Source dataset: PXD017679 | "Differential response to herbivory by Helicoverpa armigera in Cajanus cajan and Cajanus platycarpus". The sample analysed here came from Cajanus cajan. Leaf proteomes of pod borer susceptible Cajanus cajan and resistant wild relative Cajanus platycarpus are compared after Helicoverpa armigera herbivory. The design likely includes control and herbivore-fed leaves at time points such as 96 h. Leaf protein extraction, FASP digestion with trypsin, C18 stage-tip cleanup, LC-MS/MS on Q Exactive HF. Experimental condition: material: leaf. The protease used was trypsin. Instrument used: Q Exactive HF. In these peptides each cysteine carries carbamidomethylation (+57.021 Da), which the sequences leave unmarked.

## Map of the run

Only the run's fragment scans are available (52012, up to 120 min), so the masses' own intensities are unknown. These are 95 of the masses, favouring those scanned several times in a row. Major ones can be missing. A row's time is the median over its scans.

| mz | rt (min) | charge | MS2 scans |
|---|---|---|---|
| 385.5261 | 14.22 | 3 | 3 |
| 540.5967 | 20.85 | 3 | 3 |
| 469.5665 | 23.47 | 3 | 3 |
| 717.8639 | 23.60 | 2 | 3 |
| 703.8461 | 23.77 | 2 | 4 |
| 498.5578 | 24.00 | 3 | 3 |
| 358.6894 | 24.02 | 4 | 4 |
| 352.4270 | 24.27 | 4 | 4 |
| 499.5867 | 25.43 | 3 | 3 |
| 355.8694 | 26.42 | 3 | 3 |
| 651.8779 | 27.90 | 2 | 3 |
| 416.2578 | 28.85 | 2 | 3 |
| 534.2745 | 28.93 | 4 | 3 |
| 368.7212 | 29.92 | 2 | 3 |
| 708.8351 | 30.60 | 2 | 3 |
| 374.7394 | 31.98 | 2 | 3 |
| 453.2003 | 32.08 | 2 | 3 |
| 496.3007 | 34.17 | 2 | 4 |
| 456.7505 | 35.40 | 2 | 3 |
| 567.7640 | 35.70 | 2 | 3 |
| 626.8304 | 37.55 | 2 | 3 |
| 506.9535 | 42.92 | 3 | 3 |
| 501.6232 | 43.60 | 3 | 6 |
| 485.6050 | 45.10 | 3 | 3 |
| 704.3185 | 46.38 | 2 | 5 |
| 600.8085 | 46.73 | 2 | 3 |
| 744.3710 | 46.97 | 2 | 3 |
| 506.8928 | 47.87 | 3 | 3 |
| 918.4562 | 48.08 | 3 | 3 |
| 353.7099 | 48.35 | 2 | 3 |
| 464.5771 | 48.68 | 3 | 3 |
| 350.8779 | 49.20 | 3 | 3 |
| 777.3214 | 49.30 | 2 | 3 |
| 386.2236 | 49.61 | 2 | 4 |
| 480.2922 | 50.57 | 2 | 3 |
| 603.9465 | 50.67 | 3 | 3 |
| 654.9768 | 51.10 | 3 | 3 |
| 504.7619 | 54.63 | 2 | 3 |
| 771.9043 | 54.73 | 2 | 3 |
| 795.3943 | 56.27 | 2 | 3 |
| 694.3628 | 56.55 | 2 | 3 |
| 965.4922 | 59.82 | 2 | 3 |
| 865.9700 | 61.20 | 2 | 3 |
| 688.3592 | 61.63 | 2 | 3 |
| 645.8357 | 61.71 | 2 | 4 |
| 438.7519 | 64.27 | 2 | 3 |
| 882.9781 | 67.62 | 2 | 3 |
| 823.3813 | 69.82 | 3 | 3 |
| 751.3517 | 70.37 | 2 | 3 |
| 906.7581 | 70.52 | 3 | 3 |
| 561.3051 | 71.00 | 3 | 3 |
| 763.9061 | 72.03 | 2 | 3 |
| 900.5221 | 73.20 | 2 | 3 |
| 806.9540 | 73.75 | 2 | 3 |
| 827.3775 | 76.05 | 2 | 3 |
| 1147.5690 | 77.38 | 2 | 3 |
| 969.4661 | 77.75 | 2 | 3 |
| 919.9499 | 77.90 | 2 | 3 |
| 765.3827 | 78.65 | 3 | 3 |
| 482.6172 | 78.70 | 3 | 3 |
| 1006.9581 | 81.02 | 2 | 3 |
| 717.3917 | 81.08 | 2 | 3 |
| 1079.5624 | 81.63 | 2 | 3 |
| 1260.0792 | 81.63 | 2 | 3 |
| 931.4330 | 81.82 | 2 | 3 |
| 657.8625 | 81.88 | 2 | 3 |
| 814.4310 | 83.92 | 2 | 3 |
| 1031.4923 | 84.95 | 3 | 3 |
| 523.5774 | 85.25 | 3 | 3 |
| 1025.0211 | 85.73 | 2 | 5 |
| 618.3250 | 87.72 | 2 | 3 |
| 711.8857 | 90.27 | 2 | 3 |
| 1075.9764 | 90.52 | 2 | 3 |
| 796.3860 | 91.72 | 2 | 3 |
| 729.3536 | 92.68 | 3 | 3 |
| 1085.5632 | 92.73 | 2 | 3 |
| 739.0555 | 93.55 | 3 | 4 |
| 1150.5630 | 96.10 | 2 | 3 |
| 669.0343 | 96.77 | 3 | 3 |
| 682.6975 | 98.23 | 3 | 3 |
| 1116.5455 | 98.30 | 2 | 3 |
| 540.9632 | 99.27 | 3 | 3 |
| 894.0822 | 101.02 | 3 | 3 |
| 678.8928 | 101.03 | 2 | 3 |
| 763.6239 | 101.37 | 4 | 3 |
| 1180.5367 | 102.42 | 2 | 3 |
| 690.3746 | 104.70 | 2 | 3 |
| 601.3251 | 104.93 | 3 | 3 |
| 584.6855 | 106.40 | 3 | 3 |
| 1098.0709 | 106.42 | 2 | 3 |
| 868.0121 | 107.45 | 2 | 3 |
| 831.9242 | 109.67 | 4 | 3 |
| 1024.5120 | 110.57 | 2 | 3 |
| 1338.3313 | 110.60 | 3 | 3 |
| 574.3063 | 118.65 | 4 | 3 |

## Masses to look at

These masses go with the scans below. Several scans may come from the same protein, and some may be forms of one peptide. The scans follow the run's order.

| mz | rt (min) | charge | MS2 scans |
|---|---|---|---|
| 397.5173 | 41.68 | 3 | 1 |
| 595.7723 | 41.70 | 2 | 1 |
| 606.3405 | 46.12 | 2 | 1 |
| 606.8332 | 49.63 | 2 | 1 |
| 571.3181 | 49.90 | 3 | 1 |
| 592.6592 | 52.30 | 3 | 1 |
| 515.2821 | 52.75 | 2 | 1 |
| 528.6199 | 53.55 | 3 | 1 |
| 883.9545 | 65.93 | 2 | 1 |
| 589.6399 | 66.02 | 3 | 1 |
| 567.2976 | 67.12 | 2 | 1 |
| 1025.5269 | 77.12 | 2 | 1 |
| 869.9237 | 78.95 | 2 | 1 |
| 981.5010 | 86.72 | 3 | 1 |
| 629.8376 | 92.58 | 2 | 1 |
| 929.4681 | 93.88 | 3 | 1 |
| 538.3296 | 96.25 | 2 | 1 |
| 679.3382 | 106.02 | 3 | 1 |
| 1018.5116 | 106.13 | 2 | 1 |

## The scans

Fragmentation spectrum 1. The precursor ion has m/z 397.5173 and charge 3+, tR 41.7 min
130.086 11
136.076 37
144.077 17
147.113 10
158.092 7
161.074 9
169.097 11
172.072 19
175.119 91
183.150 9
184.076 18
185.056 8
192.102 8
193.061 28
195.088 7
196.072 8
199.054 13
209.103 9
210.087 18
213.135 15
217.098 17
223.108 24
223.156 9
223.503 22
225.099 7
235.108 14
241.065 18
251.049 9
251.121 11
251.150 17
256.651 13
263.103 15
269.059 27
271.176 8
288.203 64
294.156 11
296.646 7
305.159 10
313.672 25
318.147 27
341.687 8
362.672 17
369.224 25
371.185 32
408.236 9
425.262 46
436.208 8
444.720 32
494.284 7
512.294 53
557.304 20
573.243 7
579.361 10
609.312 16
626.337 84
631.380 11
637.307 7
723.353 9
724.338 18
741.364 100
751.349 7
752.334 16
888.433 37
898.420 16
Top candidate: NGMFDNSHIR
How sure: almost certain
Other contenders: none in contention
Interpreted peaks:
ion	m/z
a2	144.077
y1-NH3	158.092
b2	172.072
y1	175.119
y3²⁺	213.135
int. HI-CO	223.156
int. SH	225.099
int. FD-CO	235.108
int. HI	251.150
y4²⁺	256.651
int. FD	263.103
y2-NH3	271.176
y2	288.203
y5-NH3²⁺	305.159
y5²⁺	313.672
y6-NH3²⁺	362.672
y6²⁺	371.185
y3-NH3	408.236
y3	425.262
y7-NH3²⁺	436.208
y7²⁺	444.720
y4-H2O	494.284
y4	512.294
y5-NH3	609.312
y5	626.337
y6-H2O	723.353
y6-NH3	724.338
y6	741.364
y7	888.433

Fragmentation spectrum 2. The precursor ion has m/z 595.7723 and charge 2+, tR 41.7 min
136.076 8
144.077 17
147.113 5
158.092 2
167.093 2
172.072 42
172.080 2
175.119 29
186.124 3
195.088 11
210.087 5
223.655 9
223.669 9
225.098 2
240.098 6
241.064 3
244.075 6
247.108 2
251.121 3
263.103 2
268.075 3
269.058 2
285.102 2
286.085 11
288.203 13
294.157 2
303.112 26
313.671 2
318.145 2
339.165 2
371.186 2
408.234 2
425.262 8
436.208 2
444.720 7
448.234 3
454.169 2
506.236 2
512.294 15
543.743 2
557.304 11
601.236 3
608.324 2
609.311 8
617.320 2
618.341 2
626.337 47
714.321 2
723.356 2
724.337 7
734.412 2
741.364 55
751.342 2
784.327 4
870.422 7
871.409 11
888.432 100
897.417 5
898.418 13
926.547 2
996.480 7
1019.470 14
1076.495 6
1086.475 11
The same neutral mass as scan 1, at another charge and at about the same time. Recurring here: scan 1's y3, y4, y5, y5²⁺, y6, y6²⁺, y7 and y7²⁺.
Top candidate: NGMFDNSHIR
How sure: almost certain
Other contenders: none in contention
Interpreted peaks:
ion	m/z
a2	144.077
y1-NH3	158.092
b2	172.072
y1	175.119
int. SH	225.098
int. FD	263.103
b3-H2O	285.102
b3-NH3	286.085
y2	288.203
b3	303.112
y5²⁺	313.671
y6²⁺	371.186
y3-NH3	408.234
y3	425.262
y7-NH3²⁺	436.208
y7²⁺	444.720
int. DNSH	454.169
y4	512.294
y5-H2O	608.324
y5-NH3	609.311
y5	626.337
y6-H2O	723.356
y6-NH3	724.337
y6	741.364
y7-H2O	870.422
y7-NH3	871.409
y7	888.432
y8	1019.470
y9	1076.495

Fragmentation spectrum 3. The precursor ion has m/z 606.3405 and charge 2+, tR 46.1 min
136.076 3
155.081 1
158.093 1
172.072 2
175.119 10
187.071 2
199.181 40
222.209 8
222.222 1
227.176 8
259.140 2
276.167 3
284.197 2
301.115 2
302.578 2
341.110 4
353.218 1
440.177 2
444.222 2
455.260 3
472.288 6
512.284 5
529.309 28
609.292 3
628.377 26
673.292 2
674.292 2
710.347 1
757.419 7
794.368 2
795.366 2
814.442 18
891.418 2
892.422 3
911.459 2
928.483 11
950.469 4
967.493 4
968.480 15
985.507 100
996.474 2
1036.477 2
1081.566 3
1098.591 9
Top candidate: IIGNGEVGPVTR
How sure: almost certain
Other contenders: none in contention
Interpreted peaks:
ion	m/z
int. GP	155.081
y1-NH3	158.093
int. GN	172.072
y1	175.119
int. GE	187.071
a2	199.181
b2	227.176
y2-NH3	259.140
y2	276.167
b3	284.197
int. NGE	301.115
int. VGPV	353.218
b5	455.260
y4	472.288
y5-NH3	512.284
y5	529.309
y6	628.377
y7	757.419
y8	814.442
y9-NH3	911.459
y9	928.483
y10-H2O	967.493
y10-NH3	968.480
y10	985.507
y11-NH3	1081.566
y11	1098.591

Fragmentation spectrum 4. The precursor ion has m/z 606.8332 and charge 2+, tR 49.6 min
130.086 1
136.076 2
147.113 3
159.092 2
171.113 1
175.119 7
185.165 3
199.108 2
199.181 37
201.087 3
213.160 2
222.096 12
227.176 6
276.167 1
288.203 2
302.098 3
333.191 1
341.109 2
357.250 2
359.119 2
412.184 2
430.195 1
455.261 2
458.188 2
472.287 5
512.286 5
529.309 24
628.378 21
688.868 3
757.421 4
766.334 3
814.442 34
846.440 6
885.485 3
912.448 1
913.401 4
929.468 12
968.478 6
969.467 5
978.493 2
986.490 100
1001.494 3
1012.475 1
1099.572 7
Relative to scan 3, the neutral mass is about 0.99 Da heavier. Recurring here: that scan's b2, y1, y2, y4, y5, y6, y7 and y8. Shifted by that mass: that scan's y9 to 929.468, y10 to 986.490, y11 to 1099.572.
Top candidate: IIGN[Deamidated]GEVGPVTR
How sure: almost certain
Other contenders: none in contention
Interpreted peaks:
ion	m/z
int. IG	171.113
y1	175.119
a2	199.181
b2	227.176
y2	276.167
int. N[Deamidated]GE	302.098
int. GN[Deamidated]GE	359.119
y4-NH3	455.261
y4	472.287
y5-NH3	512.286
y5	529.309
y6	628.378
y7	757.421
y8	814.442
y9-NH3	912.448
y9	929.468
y10-H2O	968.478
y10-NH3	969.467
y10	986.490
y11	1099.572

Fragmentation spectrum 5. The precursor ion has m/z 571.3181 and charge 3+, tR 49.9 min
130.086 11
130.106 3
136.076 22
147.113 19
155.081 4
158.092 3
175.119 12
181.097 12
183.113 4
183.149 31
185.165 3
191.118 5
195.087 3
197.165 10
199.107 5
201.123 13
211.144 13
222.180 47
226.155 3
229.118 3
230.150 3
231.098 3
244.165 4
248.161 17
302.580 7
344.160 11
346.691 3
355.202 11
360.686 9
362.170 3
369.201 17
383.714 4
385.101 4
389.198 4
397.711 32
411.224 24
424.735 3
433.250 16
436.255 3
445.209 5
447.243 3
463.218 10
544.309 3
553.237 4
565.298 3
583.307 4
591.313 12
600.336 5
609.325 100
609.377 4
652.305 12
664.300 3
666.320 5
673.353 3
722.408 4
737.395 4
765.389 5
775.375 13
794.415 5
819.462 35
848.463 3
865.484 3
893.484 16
Top candidate: KLTEQHGVPIPTYTK
How sure: almost certain
Other contenders: none in contention
Interpreted peaks:
ion	m/z
y1-NH3	130.086
immonium Y	136.076
y1	147.113
int. PT-H2O	181.097
int. PI-CO	183.149
int. HG	195.087
int. PT	199.107
int. PI	211.144
y2-H2O	230.150
int. TE	231.098
y2	248.161
int. PTY-H2O	344.160
b6-NH3²⁺	360.686
int. PTY	362.170
b6²⁺	369.201
b7-NH3²⁺	389.198
b7²⁺	397.711
y3	411.224
b8²⁺	447.243
int. PTYT	463.218
b5-NH3	583.307
y5-H2O	591.313
b5	600.336
y5	609.325
int. PIPTYT	673.353
y6	722.408
b6	737.395
b7	794.415
y7	819.462
a8	865.484
b8	893.484

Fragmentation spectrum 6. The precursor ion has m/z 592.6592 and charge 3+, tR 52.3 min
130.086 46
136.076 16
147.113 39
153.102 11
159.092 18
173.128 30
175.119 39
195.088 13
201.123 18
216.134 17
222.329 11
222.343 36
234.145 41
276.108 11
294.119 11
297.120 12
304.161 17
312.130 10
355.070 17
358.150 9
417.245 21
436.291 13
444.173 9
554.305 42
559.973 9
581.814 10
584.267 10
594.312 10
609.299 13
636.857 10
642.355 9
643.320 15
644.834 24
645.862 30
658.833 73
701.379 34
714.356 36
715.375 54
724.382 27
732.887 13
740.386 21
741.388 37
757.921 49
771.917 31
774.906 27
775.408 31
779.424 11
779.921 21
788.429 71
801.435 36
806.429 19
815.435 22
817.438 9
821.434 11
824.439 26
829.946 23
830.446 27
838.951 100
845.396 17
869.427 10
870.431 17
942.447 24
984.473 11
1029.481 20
Top candidate: VTGLDRPYREELLSK
How sure: almost certain
Other contenders: none in contention
Interpreted peaks:
ion	m/z
y1-NH3	130.086
immonium Y	136.076
y1	147.113
a2	173.128
b2	201.123
y2-H2O	216.134
y2	234.145
b10²⁺	594.312
y10-H2O²⁺	636.857
b6	642.355
y10²⁺	645.862
b11²⁺	658.833
b12²⁺	715.375
b13²⁺	771.917
y13-H2O²⁺	779.424
y13-NH3²⁺	779.921
y13²⁺	788.429
b14-H2O²⁺	806.429
b14²⁺	815.435
y14-H2O²⁺	829.946
y14-NH3²⁺	830.446
y14²⁺	838.951

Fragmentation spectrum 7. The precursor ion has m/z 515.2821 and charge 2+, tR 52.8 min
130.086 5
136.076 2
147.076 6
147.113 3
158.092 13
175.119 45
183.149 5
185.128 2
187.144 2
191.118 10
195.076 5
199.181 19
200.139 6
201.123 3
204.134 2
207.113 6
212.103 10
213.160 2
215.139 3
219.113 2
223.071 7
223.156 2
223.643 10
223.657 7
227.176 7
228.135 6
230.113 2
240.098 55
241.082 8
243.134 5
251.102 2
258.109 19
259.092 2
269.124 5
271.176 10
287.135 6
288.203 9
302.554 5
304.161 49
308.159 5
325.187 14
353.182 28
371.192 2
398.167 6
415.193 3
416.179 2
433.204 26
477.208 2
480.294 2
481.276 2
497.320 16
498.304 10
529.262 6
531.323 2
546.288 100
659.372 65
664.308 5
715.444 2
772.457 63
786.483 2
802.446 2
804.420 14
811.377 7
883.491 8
Top candidate: EQLILEER
How sure: almost certain
Other contenders: none in contention
Interpreted peaks:
ion	m/z
y1-NH3	158.092
y1	175.119
int. LI-CO	199.181
int. LE-CO	215.139
int. LI	227.176
a2	230.113
b2-H2O	240.098
b2-NH3	241.082
int. LE	243.134
b2	258.109
int. EE	259.092
y2-NH3	287.135
y2	304.161
b3-H2O	353.182
b3	371.192
y3-H2O	415.193
y3-NH3	416.179
y3	433.204
y4-NH3	529.262
y4	546.288
y5	659.372
y6	772.457
y7-NH3	883.491

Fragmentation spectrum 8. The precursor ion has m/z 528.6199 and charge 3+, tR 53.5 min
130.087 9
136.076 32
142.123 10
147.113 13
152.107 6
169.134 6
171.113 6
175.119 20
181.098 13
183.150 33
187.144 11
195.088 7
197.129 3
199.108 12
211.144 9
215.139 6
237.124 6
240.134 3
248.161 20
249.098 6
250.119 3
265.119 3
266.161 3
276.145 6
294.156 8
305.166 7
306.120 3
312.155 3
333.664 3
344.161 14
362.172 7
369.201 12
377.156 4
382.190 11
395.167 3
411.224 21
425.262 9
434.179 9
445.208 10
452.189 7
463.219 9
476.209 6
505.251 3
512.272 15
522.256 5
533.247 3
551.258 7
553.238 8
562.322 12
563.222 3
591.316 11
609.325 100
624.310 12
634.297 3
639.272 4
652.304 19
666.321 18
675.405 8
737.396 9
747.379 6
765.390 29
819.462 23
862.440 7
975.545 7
Relative to scan 5, the neutral mass is about 128.09 Da lighter. The peaks in common include that scan's y1, y2, y3, y5 and y7. Moved by the same mass, divided by the ion's charge: that scan's b7 to 666.321 (b6 here), b7²⁺ to 333.664 (b6²⁺ here), b8 to 765.390 (b7 here).
Top candidate: LTEQHGVPIPTYTK
How sure: almost certain
Other contenders: none in contention
Interpreted peaks:
ion	m/z
y1-NH3	130.087
immonium Y	136.076
y1	147.113
int. PT-CO	171.113
int. PT-H2O	181.098
int. PI-CO	183.150
a2	187.144
int. HG	195.088
b2-H2O	197.129
int. PT	199.108
int. PI	211.144
b2	215.139
int. TY-CO	237.124
y2	248.161
int. TY	265.119
int. HGV	294.156
y5²⁺	305.166
b6²⁺	333.664
int. PTY-H2O	344.161
int. PTY	362.172
int. EQH-H2O	377.156
int. EQH	395.167
y3	411.224
int. EQHG	452.189
int. PTYT	463.219
y4	512.272
y5-H2O	591.316
y5	609.325
b6	666.321
a7	737.396
b7-H2O	747.379
b7	765.390
y7	819.462
b8	862.440

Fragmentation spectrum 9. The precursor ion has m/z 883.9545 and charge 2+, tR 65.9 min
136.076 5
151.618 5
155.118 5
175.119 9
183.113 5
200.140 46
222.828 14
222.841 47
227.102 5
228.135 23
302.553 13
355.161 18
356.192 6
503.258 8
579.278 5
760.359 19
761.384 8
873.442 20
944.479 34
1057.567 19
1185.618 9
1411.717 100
Top candidate: NIQPEQLAIQEAQER
How sure: almost certain
Other contenders: none in contention
Interpreted peaks:
ion	m/z
y1	175.119
a2	200.140
int. PE	227.102
b2	228.135
int. QPE	355.161
b3	356.192
y4	503.258
y6	760.359
y13-H2O²⁺	761.384
y7	873.442
y8	944.479
y9	1057.567
y10	1185.618
y12	1411.717

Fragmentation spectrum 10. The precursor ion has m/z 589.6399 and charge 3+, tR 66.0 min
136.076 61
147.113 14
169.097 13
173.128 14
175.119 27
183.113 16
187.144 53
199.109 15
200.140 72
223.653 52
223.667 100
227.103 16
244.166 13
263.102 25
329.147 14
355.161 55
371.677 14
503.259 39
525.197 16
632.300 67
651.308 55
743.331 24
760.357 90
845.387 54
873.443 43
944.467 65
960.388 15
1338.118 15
Same neutral mass as scan 9, in a different charge state and at about the same time. Shared peaks include scan 9's y1, y4, y6 and y7.
Top candidate: NIQPEQLAIQEAQER
How sure: highly likely
Other contenders: none in contention
Interpreted peaks:
ion	m/z
y1	175.119
int. PE-CO	199.109
a2	200.140
int. PE	227.103
int. QEA	329.147
int. QPE	355.161
y6-H2O²⁺	371.677
y4	503.259
y5	632.300
y6-NH3	743.331
y6	760.357
y7	873.443

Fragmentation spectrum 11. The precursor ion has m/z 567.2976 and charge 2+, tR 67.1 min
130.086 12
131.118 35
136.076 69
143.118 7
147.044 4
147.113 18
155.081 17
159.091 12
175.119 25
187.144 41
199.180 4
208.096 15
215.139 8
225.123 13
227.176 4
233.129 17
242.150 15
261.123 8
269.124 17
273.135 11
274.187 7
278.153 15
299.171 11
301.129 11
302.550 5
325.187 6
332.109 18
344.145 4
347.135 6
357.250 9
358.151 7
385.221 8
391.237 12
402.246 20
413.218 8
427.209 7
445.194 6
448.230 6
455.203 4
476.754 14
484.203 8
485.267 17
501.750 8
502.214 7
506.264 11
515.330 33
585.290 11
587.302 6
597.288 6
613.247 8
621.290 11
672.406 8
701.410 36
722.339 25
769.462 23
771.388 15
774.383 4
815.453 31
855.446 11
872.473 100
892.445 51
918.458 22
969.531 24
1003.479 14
Top candidate: LQGLTDDLMK
How sure: almost certain
Other contenders: none in contention
Interpreted peaks:
ion	m/z
y1-NH3	130.086
y1	147.113
b2-NH3	225.123
b2	242.150
y2	278.153
b3	299.171
int. TDD	332.109
int. DDL	344.145
y3	391.237
int. LTDD	445.194
y9-H2O²⁺	501.750
y4	506.264
y5	621.290
y6	722.339
y8	892.445
y9-NH3	1003.479

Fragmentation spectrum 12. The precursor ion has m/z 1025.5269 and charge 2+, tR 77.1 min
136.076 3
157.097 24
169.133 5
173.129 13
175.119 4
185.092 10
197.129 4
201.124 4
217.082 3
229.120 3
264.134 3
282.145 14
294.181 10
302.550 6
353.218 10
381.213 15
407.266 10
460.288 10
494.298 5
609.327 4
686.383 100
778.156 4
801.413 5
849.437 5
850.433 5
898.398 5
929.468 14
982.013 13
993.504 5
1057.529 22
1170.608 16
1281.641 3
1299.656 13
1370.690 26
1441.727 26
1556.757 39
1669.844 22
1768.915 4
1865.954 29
Top candidate: SPPVIDAAELQQDPEATLR
How sure: almost certain
Other contenders: none in contention
Interpreted peaks:
ion	m/z
a2	157.097
int. PV-CO	169.133
y1	175.119
b2	185.092
int. PV	197.129
int. ID-CO	201.124
int. ID	229.120
b3-H2O	264.134
b3	282.145
int. PPV	294.181
a4	353.218
b4	381.213
int. PPVI	407.266
y4	460.288
b5	494.298
b6	609.327
y6	686.383
y7	801.413
y8	929.468
y18²⁺	982.013
y9	1057.529
y10	1170.608
y11-H2O	1281.641
y11	1299.656
y12	1370.690
y13	1441.727
y14	1556.757
y15	1669.844
y16	1768.915
y17	1865.954

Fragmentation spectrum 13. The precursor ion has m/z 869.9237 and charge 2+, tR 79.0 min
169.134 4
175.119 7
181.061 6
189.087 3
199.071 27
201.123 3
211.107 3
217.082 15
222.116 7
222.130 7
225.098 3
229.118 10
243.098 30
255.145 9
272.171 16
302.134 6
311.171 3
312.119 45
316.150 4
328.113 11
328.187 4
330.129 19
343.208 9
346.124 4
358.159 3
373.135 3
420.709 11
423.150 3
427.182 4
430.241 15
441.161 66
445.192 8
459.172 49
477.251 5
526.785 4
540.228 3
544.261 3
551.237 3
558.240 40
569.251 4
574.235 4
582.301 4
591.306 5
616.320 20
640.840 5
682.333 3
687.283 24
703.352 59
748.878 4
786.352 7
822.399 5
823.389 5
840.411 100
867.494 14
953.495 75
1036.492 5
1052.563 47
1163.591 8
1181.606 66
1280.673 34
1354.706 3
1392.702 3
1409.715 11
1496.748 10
Top candidate: [Acetyl]-AESEVEVIHSWSAPR
How sure: almost certain
Other contenders: none in contention
Interpreted peaks:
ion	m/z
y1	175.119
int. ES-CO	189.087
int. ES-H2O	199.071
int. EV-CO	201.123
int. EV-H2O	211.107
int. ES	217.082
int. HS	225.098
int. EV	229.118
b2	243.098
y2-NH3	255.145
y2	272.171
a3	302.134
b3-H2O	312.119
int. SEV	316.150
int. ESE-H2O	328.113
int. VEV	328.187
b3	330.129
y3	343.208
int. ESE	346.124
int. EVE	358.159
y7²⁺	420.709
y4	430.241
b4-H2O	441.161
int. ESEV	445.192
b4	459.172
y8²⁺	477.251
y9²⁺	526.785
b5-H2O	540.228
b5	558.240
y10-H2O²⁺	582.301
y10²⁺	591.306
y5	616.320
y11²⁺	640.840
b6	687.283
y6	703.352
y13²⁺	748.878
b7	786.352
y7-H2O	822.399
y7-NH3	823.389
y7	840.411
y8	953.495
b9	1036.492
y9	1052.563
y10-H2O	1163.591
y10	1181.606
y11	1280.673
y12-NH3	1392.702
y12	1409.715
y13	1496.748

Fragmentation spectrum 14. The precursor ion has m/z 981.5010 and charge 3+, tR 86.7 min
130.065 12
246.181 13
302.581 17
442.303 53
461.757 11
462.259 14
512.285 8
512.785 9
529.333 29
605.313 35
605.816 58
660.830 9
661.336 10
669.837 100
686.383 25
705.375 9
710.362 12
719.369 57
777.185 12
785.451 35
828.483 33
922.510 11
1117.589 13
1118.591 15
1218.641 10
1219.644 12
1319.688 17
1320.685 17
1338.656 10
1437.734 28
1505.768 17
Top candidate: RISLSEVHTADEVWTTGTMGELSPVVK
How sure: almost certain
Other contenders: none in contention
Interpreted peaks:
ion	m/z
y2	246.181
y4	442.303
b8²⁺	461.757
b9²⁺	512.285
b9²⁺+i	512.785
y5	529.333
b11²⁺	605.313
b12-H2O²⁺	660.830
b12-H2O²⁺+i	661.336
b12²⁺	669.837
b6	686.383
b13-H2O²⁺	710.362
b13²⁺	719.369
b7	785.451
y8	828.483
b8	922.510
y11	1117.589
y11+i	1118.591
y12	1218.641
y12+i	1219.644
y13	1319.688
y13+i	1320.685
b12	1338.656
b13	1437.734
y14	1505.768

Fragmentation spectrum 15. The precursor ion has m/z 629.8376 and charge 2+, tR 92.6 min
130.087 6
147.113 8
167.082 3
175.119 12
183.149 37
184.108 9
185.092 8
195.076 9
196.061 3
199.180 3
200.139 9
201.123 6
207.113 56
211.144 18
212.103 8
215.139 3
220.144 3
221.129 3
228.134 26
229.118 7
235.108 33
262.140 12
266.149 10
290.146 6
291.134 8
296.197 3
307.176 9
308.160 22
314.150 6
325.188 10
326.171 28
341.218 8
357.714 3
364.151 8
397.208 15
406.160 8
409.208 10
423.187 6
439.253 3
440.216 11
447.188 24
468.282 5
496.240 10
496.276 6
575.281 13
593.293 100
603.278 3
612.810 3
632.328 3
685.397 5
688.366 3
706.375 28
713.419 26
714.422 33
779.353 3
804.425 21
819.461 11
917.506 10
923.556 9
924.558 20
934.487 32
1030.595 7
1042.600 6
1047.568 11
Top candidate: NPLDILPSFDK
How sure: almost certain
Other contenders: none in contention
Interpreted peaks:
ion	m/z
y1-NH3	130.087
y1	147.113
a2	184.108
b2-NH3	195.076
b2	212.103
y2	262.140
b3-H2O	307.176
b3-NH3	308.160
b3	325.188
int. PLD	326.171
y3	409.208
b4-NH3	423.187
int. PLDI	439.253
b4	440.216
int. PSFD	447.188
y4	496.240
y5-H2O	575.281
y5	593.293
y6-H2O	688.366
y6	706.375
y7	819.461
y8	934.487
y9	1047.568

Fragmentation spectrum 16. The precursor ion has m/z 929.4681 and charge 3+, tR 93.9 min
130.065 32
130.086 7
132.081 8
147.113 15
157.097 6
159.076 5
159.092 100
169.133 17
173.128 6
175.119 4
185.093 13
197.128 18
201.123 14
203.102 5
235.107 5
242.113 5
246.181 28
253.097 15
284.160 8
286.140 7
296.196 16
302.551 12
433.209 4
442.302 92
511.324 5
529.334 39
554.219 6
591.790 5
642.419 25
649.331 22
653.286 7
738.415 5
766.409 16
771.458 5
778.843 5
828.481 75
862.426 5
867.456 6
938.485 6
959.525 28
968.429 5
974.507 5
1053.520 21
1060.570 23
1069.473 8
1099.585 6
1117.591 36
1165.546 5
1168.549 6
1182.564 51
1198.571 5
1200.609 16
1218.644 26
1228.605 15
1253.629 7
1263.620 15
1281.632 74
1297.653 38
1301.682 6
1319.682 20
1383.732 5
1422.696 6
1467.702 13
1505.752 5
Against scan 14, the neutral mass is about 156.10 Da lighter. Recurring here: scan 14's y2, y4, y5, y8, y11, y12 and y13. Shifted by that mass, divided by the ion's charge: that scan's b8 to 766.409 (b7 here), b12 to 1182.564 (b11 here), b12²⁺ to 591.790 (b11²⁺ here), b13 to 1281.632 (b12 here).
Top candidate: ISLSEVHTADEVWTTGTMGELSPVVK
How sure: almost certain
Other contenders: none in contention
Interpreted peaks:
ion	m/z
y1-NH3	130.086
y1	147.113
int. SP-CO	157.097
int. TG	159.076
immonium W	159.092
int. PV-CO	169.133
y3²⁺	173.128
int. SP	185.093
int. PV	197.128
b2	201.123
int. TT	203.102
y2	246.181
int. SPV	284.160
b3-H2O	296.196
y4	442.302
y5-H2O	511.324
y5	529.334
b11²⁺	591.790
y6	642.419
a7	738.415
b7	766.409
y7	771.458
y8	828.481
b8	867.456
y9	959.525
b10	1053.520
y10	1060.570
y11-H2O	1099.585
y11	1117.591
b11	1182.564
y12	1218.644
a12	1253.629
b12-H2O	1263.620
b12	1281.632
y13-H2O	1301.682
y13	1319.682
b13	1467.702

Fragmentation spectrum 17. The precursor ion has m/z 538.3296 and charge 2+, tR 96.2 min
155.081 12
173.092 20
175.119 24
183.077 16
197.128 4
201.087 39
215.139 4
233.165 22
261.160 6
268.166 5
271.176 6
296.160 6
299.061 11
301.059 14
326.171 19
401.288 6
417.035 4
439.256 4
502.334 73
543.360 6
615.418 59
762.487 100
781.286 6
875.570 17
Top candidate: EAIFITLIR
How sure: almost certain
Other contenders: none in contention
Interpreted peaks:
ion	m/z
a2	173.092
y1	175.119
b2-H2O	183.077
int. IT-H2O	197.128
b2	201.087
int. IT	215.139
int. IF-CO	233.165
int. IF	261.160
y2-NH3	271.176
b3-H2O	296.160
y3	401.288
y4	502.334
y5	615.418
y6	762.487
y7	875.570

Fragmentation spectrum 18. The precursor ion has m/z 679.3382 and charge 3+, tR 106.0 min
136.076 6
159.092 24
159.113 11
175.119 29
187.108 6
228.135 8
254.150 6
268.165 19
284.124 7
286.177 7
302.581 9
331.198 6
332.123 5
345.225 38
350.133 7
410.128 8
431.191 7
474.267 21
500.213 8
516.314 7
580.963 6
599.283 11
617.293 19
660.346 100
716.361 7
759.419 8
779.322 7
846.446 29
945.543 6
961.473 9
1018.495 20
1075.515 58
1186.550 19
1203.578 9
Top candidate: VSVFDSVVQGGDSVWEGLR
How sure: almost certain
Other contenders: none in contention
Interpreted peaks:
ion	m/z
immonium W	159.092
a2	159.113
y1	175.119
b2	187.108
int. VQ	228.135
b3-H2O	268.165
b3	286.177
int. FDS-H2O	332.123
y3	345.225
int. FDS	350.133
y4	474.267
b6-H2O	617.293
y5	660.346
b7-H2O	716.361
y6	759.419
y7	846.446
y8	961.473
y9	1018.495
y10	1075.515
y11-NH3	1186.550
y11	1203.578

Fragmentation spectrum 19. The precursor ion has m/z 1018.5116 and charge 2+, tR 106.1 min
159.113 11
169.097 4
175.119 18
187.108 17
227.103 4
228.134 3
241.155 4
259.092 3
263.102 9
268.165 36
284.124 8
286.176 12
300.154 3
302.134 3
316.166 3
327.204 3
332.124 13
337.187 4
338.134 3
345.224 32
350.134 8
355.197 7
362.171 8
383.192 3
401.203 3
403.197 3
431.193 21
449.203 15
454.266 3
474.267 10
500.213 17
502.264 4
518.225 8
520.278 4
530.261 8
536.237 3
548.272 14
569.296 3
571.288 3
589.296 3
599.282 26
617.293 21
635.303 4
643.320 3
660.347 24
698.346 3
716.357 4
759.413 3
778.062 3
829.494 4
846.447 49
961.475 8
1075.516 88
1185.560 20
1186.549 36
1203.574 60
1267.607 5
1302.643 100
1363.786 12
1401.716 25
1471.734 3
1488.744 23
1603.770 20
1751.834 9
The same neutral mass as scan 18, in a different charge state and at about the same time. Recurring here: that scan's y3, y4, y5, y6, y7, y8, y10 and y11.
Top candidate: VSVFDSVVQGGDSVWEGLR
How sure: almost certain
Other contenders: none in contention
Interpreted peaks:
ion	m/z
a2	159.113
b2-H2O	169.097
y1	175.119
b2	187.108
int. VQ	228.134
int. FD	263.102
b3-H2O	268.165
int. DSV-H2O	284.124
b3	286.176
int. EGL	300.154
int. DSV	302.134
int. VVQ	327.204
int. FDS-H2O	332.124
y3	345.224
int. FDS	350.134
int. VFD	362.171
int. DSVV	401.203
int. SVFD	449.203
y4	474.267
a5	520.278
b5-H2O	530.261
b5	548.272
b6-H2O	617.293
b6	635.303
y5-NH3	643.320
y5	660.347
b7-H2O	716.357
y6	759.413
y7	846.447
y8	961.475
y10	1075.516
y11-H2O	1185.560
y11-NH3	1186.549
y11	1203.574
y12	1302.643
y13	1401.716
y14	1488.744
y15	1603.770

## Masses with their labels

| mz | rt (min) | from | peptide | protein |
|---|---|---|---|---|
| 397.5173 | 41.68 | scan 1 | NGMFDNSHIR | Branched-chain-amino-acid aminotransferase-like protein 2 (A0A151TVZ7) |
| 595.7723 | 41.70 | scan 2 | NGMFDNSHIR | Branched-chain-amino-acid aminotransferase-like protein 2 (A0A151TVZ7) |
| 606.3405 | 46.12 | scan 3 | IIGNGEVGPVTR | Branched-chain-amino-acid aminotransferase-like protein 2 (A0A151TVZ7) |
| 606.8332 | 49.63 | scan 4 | IIGN[Deamidated]GEVGPVTR | Branched-chain-amino-acid aminotransferase-like protein 2 (A0A151TVZ7) |
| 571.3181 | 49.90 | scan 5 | KLTEQHGVPIPTYTK | Branched-chain-amino-acid aminotransferase-like protein 2 (A0A151TVZ7) |
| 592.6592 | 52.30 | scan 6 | VTGLDRPYREELLSK | Branched-chain-amino-acid aminotransferase-like protein 2 (A0A151TVZ7) |
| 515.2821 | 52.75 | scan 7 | EQLILEER | Branched-chain-amino-acid aminotransferase-like protein 2 (A0A151TVZ7) |
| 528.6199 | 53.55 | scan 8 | LTEQHGVPIPTYTK | Branched-chain-amino-acid aminotransferase-like protein 2 (A0A151TVZ7) |
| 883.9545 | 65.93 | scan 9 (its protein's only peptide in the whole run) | NIQPEQLAIQEAQER | Formation of crista junctions protein 1 (A0A151RRV1) (rests on one peptide) |
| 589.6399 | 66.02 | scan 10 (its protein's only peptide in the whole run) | NIQPEQLAIQEAQER | Formation of crista junctions protein 1 (A0A151RRV1) (rests on one peptide) |
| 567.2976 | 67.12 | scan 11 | LQGLTDDLMK | Branched-chain-amino-acid aminotransferase-like protein 2 (A0A151TVZ7) |
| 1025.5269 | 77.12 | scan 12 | SPPVIDAAELQQDPEATLR | Branched-chain-amino-acid aminotransferase-like protein 2 (A0A151TVZ7) |
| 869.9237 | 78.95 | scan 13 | [Acetyl]-AESEVEVIHSWSAPR | Branched-chain-amino-acid aminotransferase-like protein 2 (A0A151TVZ7) |
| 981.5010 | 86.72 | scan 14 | RISLSEVHTADEVWTTGTMGELSPVVK | Branched-chain-amino-acid aminotransferase-like protein 2 (A0A151TVZ7) |
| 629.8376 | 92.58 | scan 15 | NPLDILPSFDK | Branched-chain-amino-acid aminotransferase-like protein 2 (A0A151TVZ7) |
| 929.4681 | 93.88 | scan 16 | ISLSEVHTADEVWTTGTMGELSPVVK | Branched-chain-amino-acid aminotransferase-like protein 2 (A0A151TVZ7) |
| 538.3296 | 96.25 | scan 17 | EAIFITLIR | Branched-chain-amino-acid aminotransferase-like protein 2 (A0A151TVZ7) |
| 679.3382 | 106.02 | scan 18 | VSVFDSVVQGGDSVWEGLR | Branched-chain-amino-acid aminotransferase-like protein 2 (A0A151TVZ7) |
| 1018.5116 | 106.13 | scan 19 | VSVFDSVVQGGDSVWEGLR | Branched-chain-amino-acid aminotransferase-like protein 2 (A0A151TVZ7) |

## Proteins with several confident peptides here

- Scans 1, 2, 3, 4, 5, 6, 7, 8, 11, 12, 13, 14, 15, 16, 17, 18 and 19: 14 peptides of Branched-chain-amino-acid aminotransferase-like protein 2 (KK1_010501, A0A151TVZ7). These scans cover residues 2-16, 46-60, 110-119, 129-139, 166-184, 298-316, 352-370, 502-536, 541-552 and 560-574 of its 575 residues.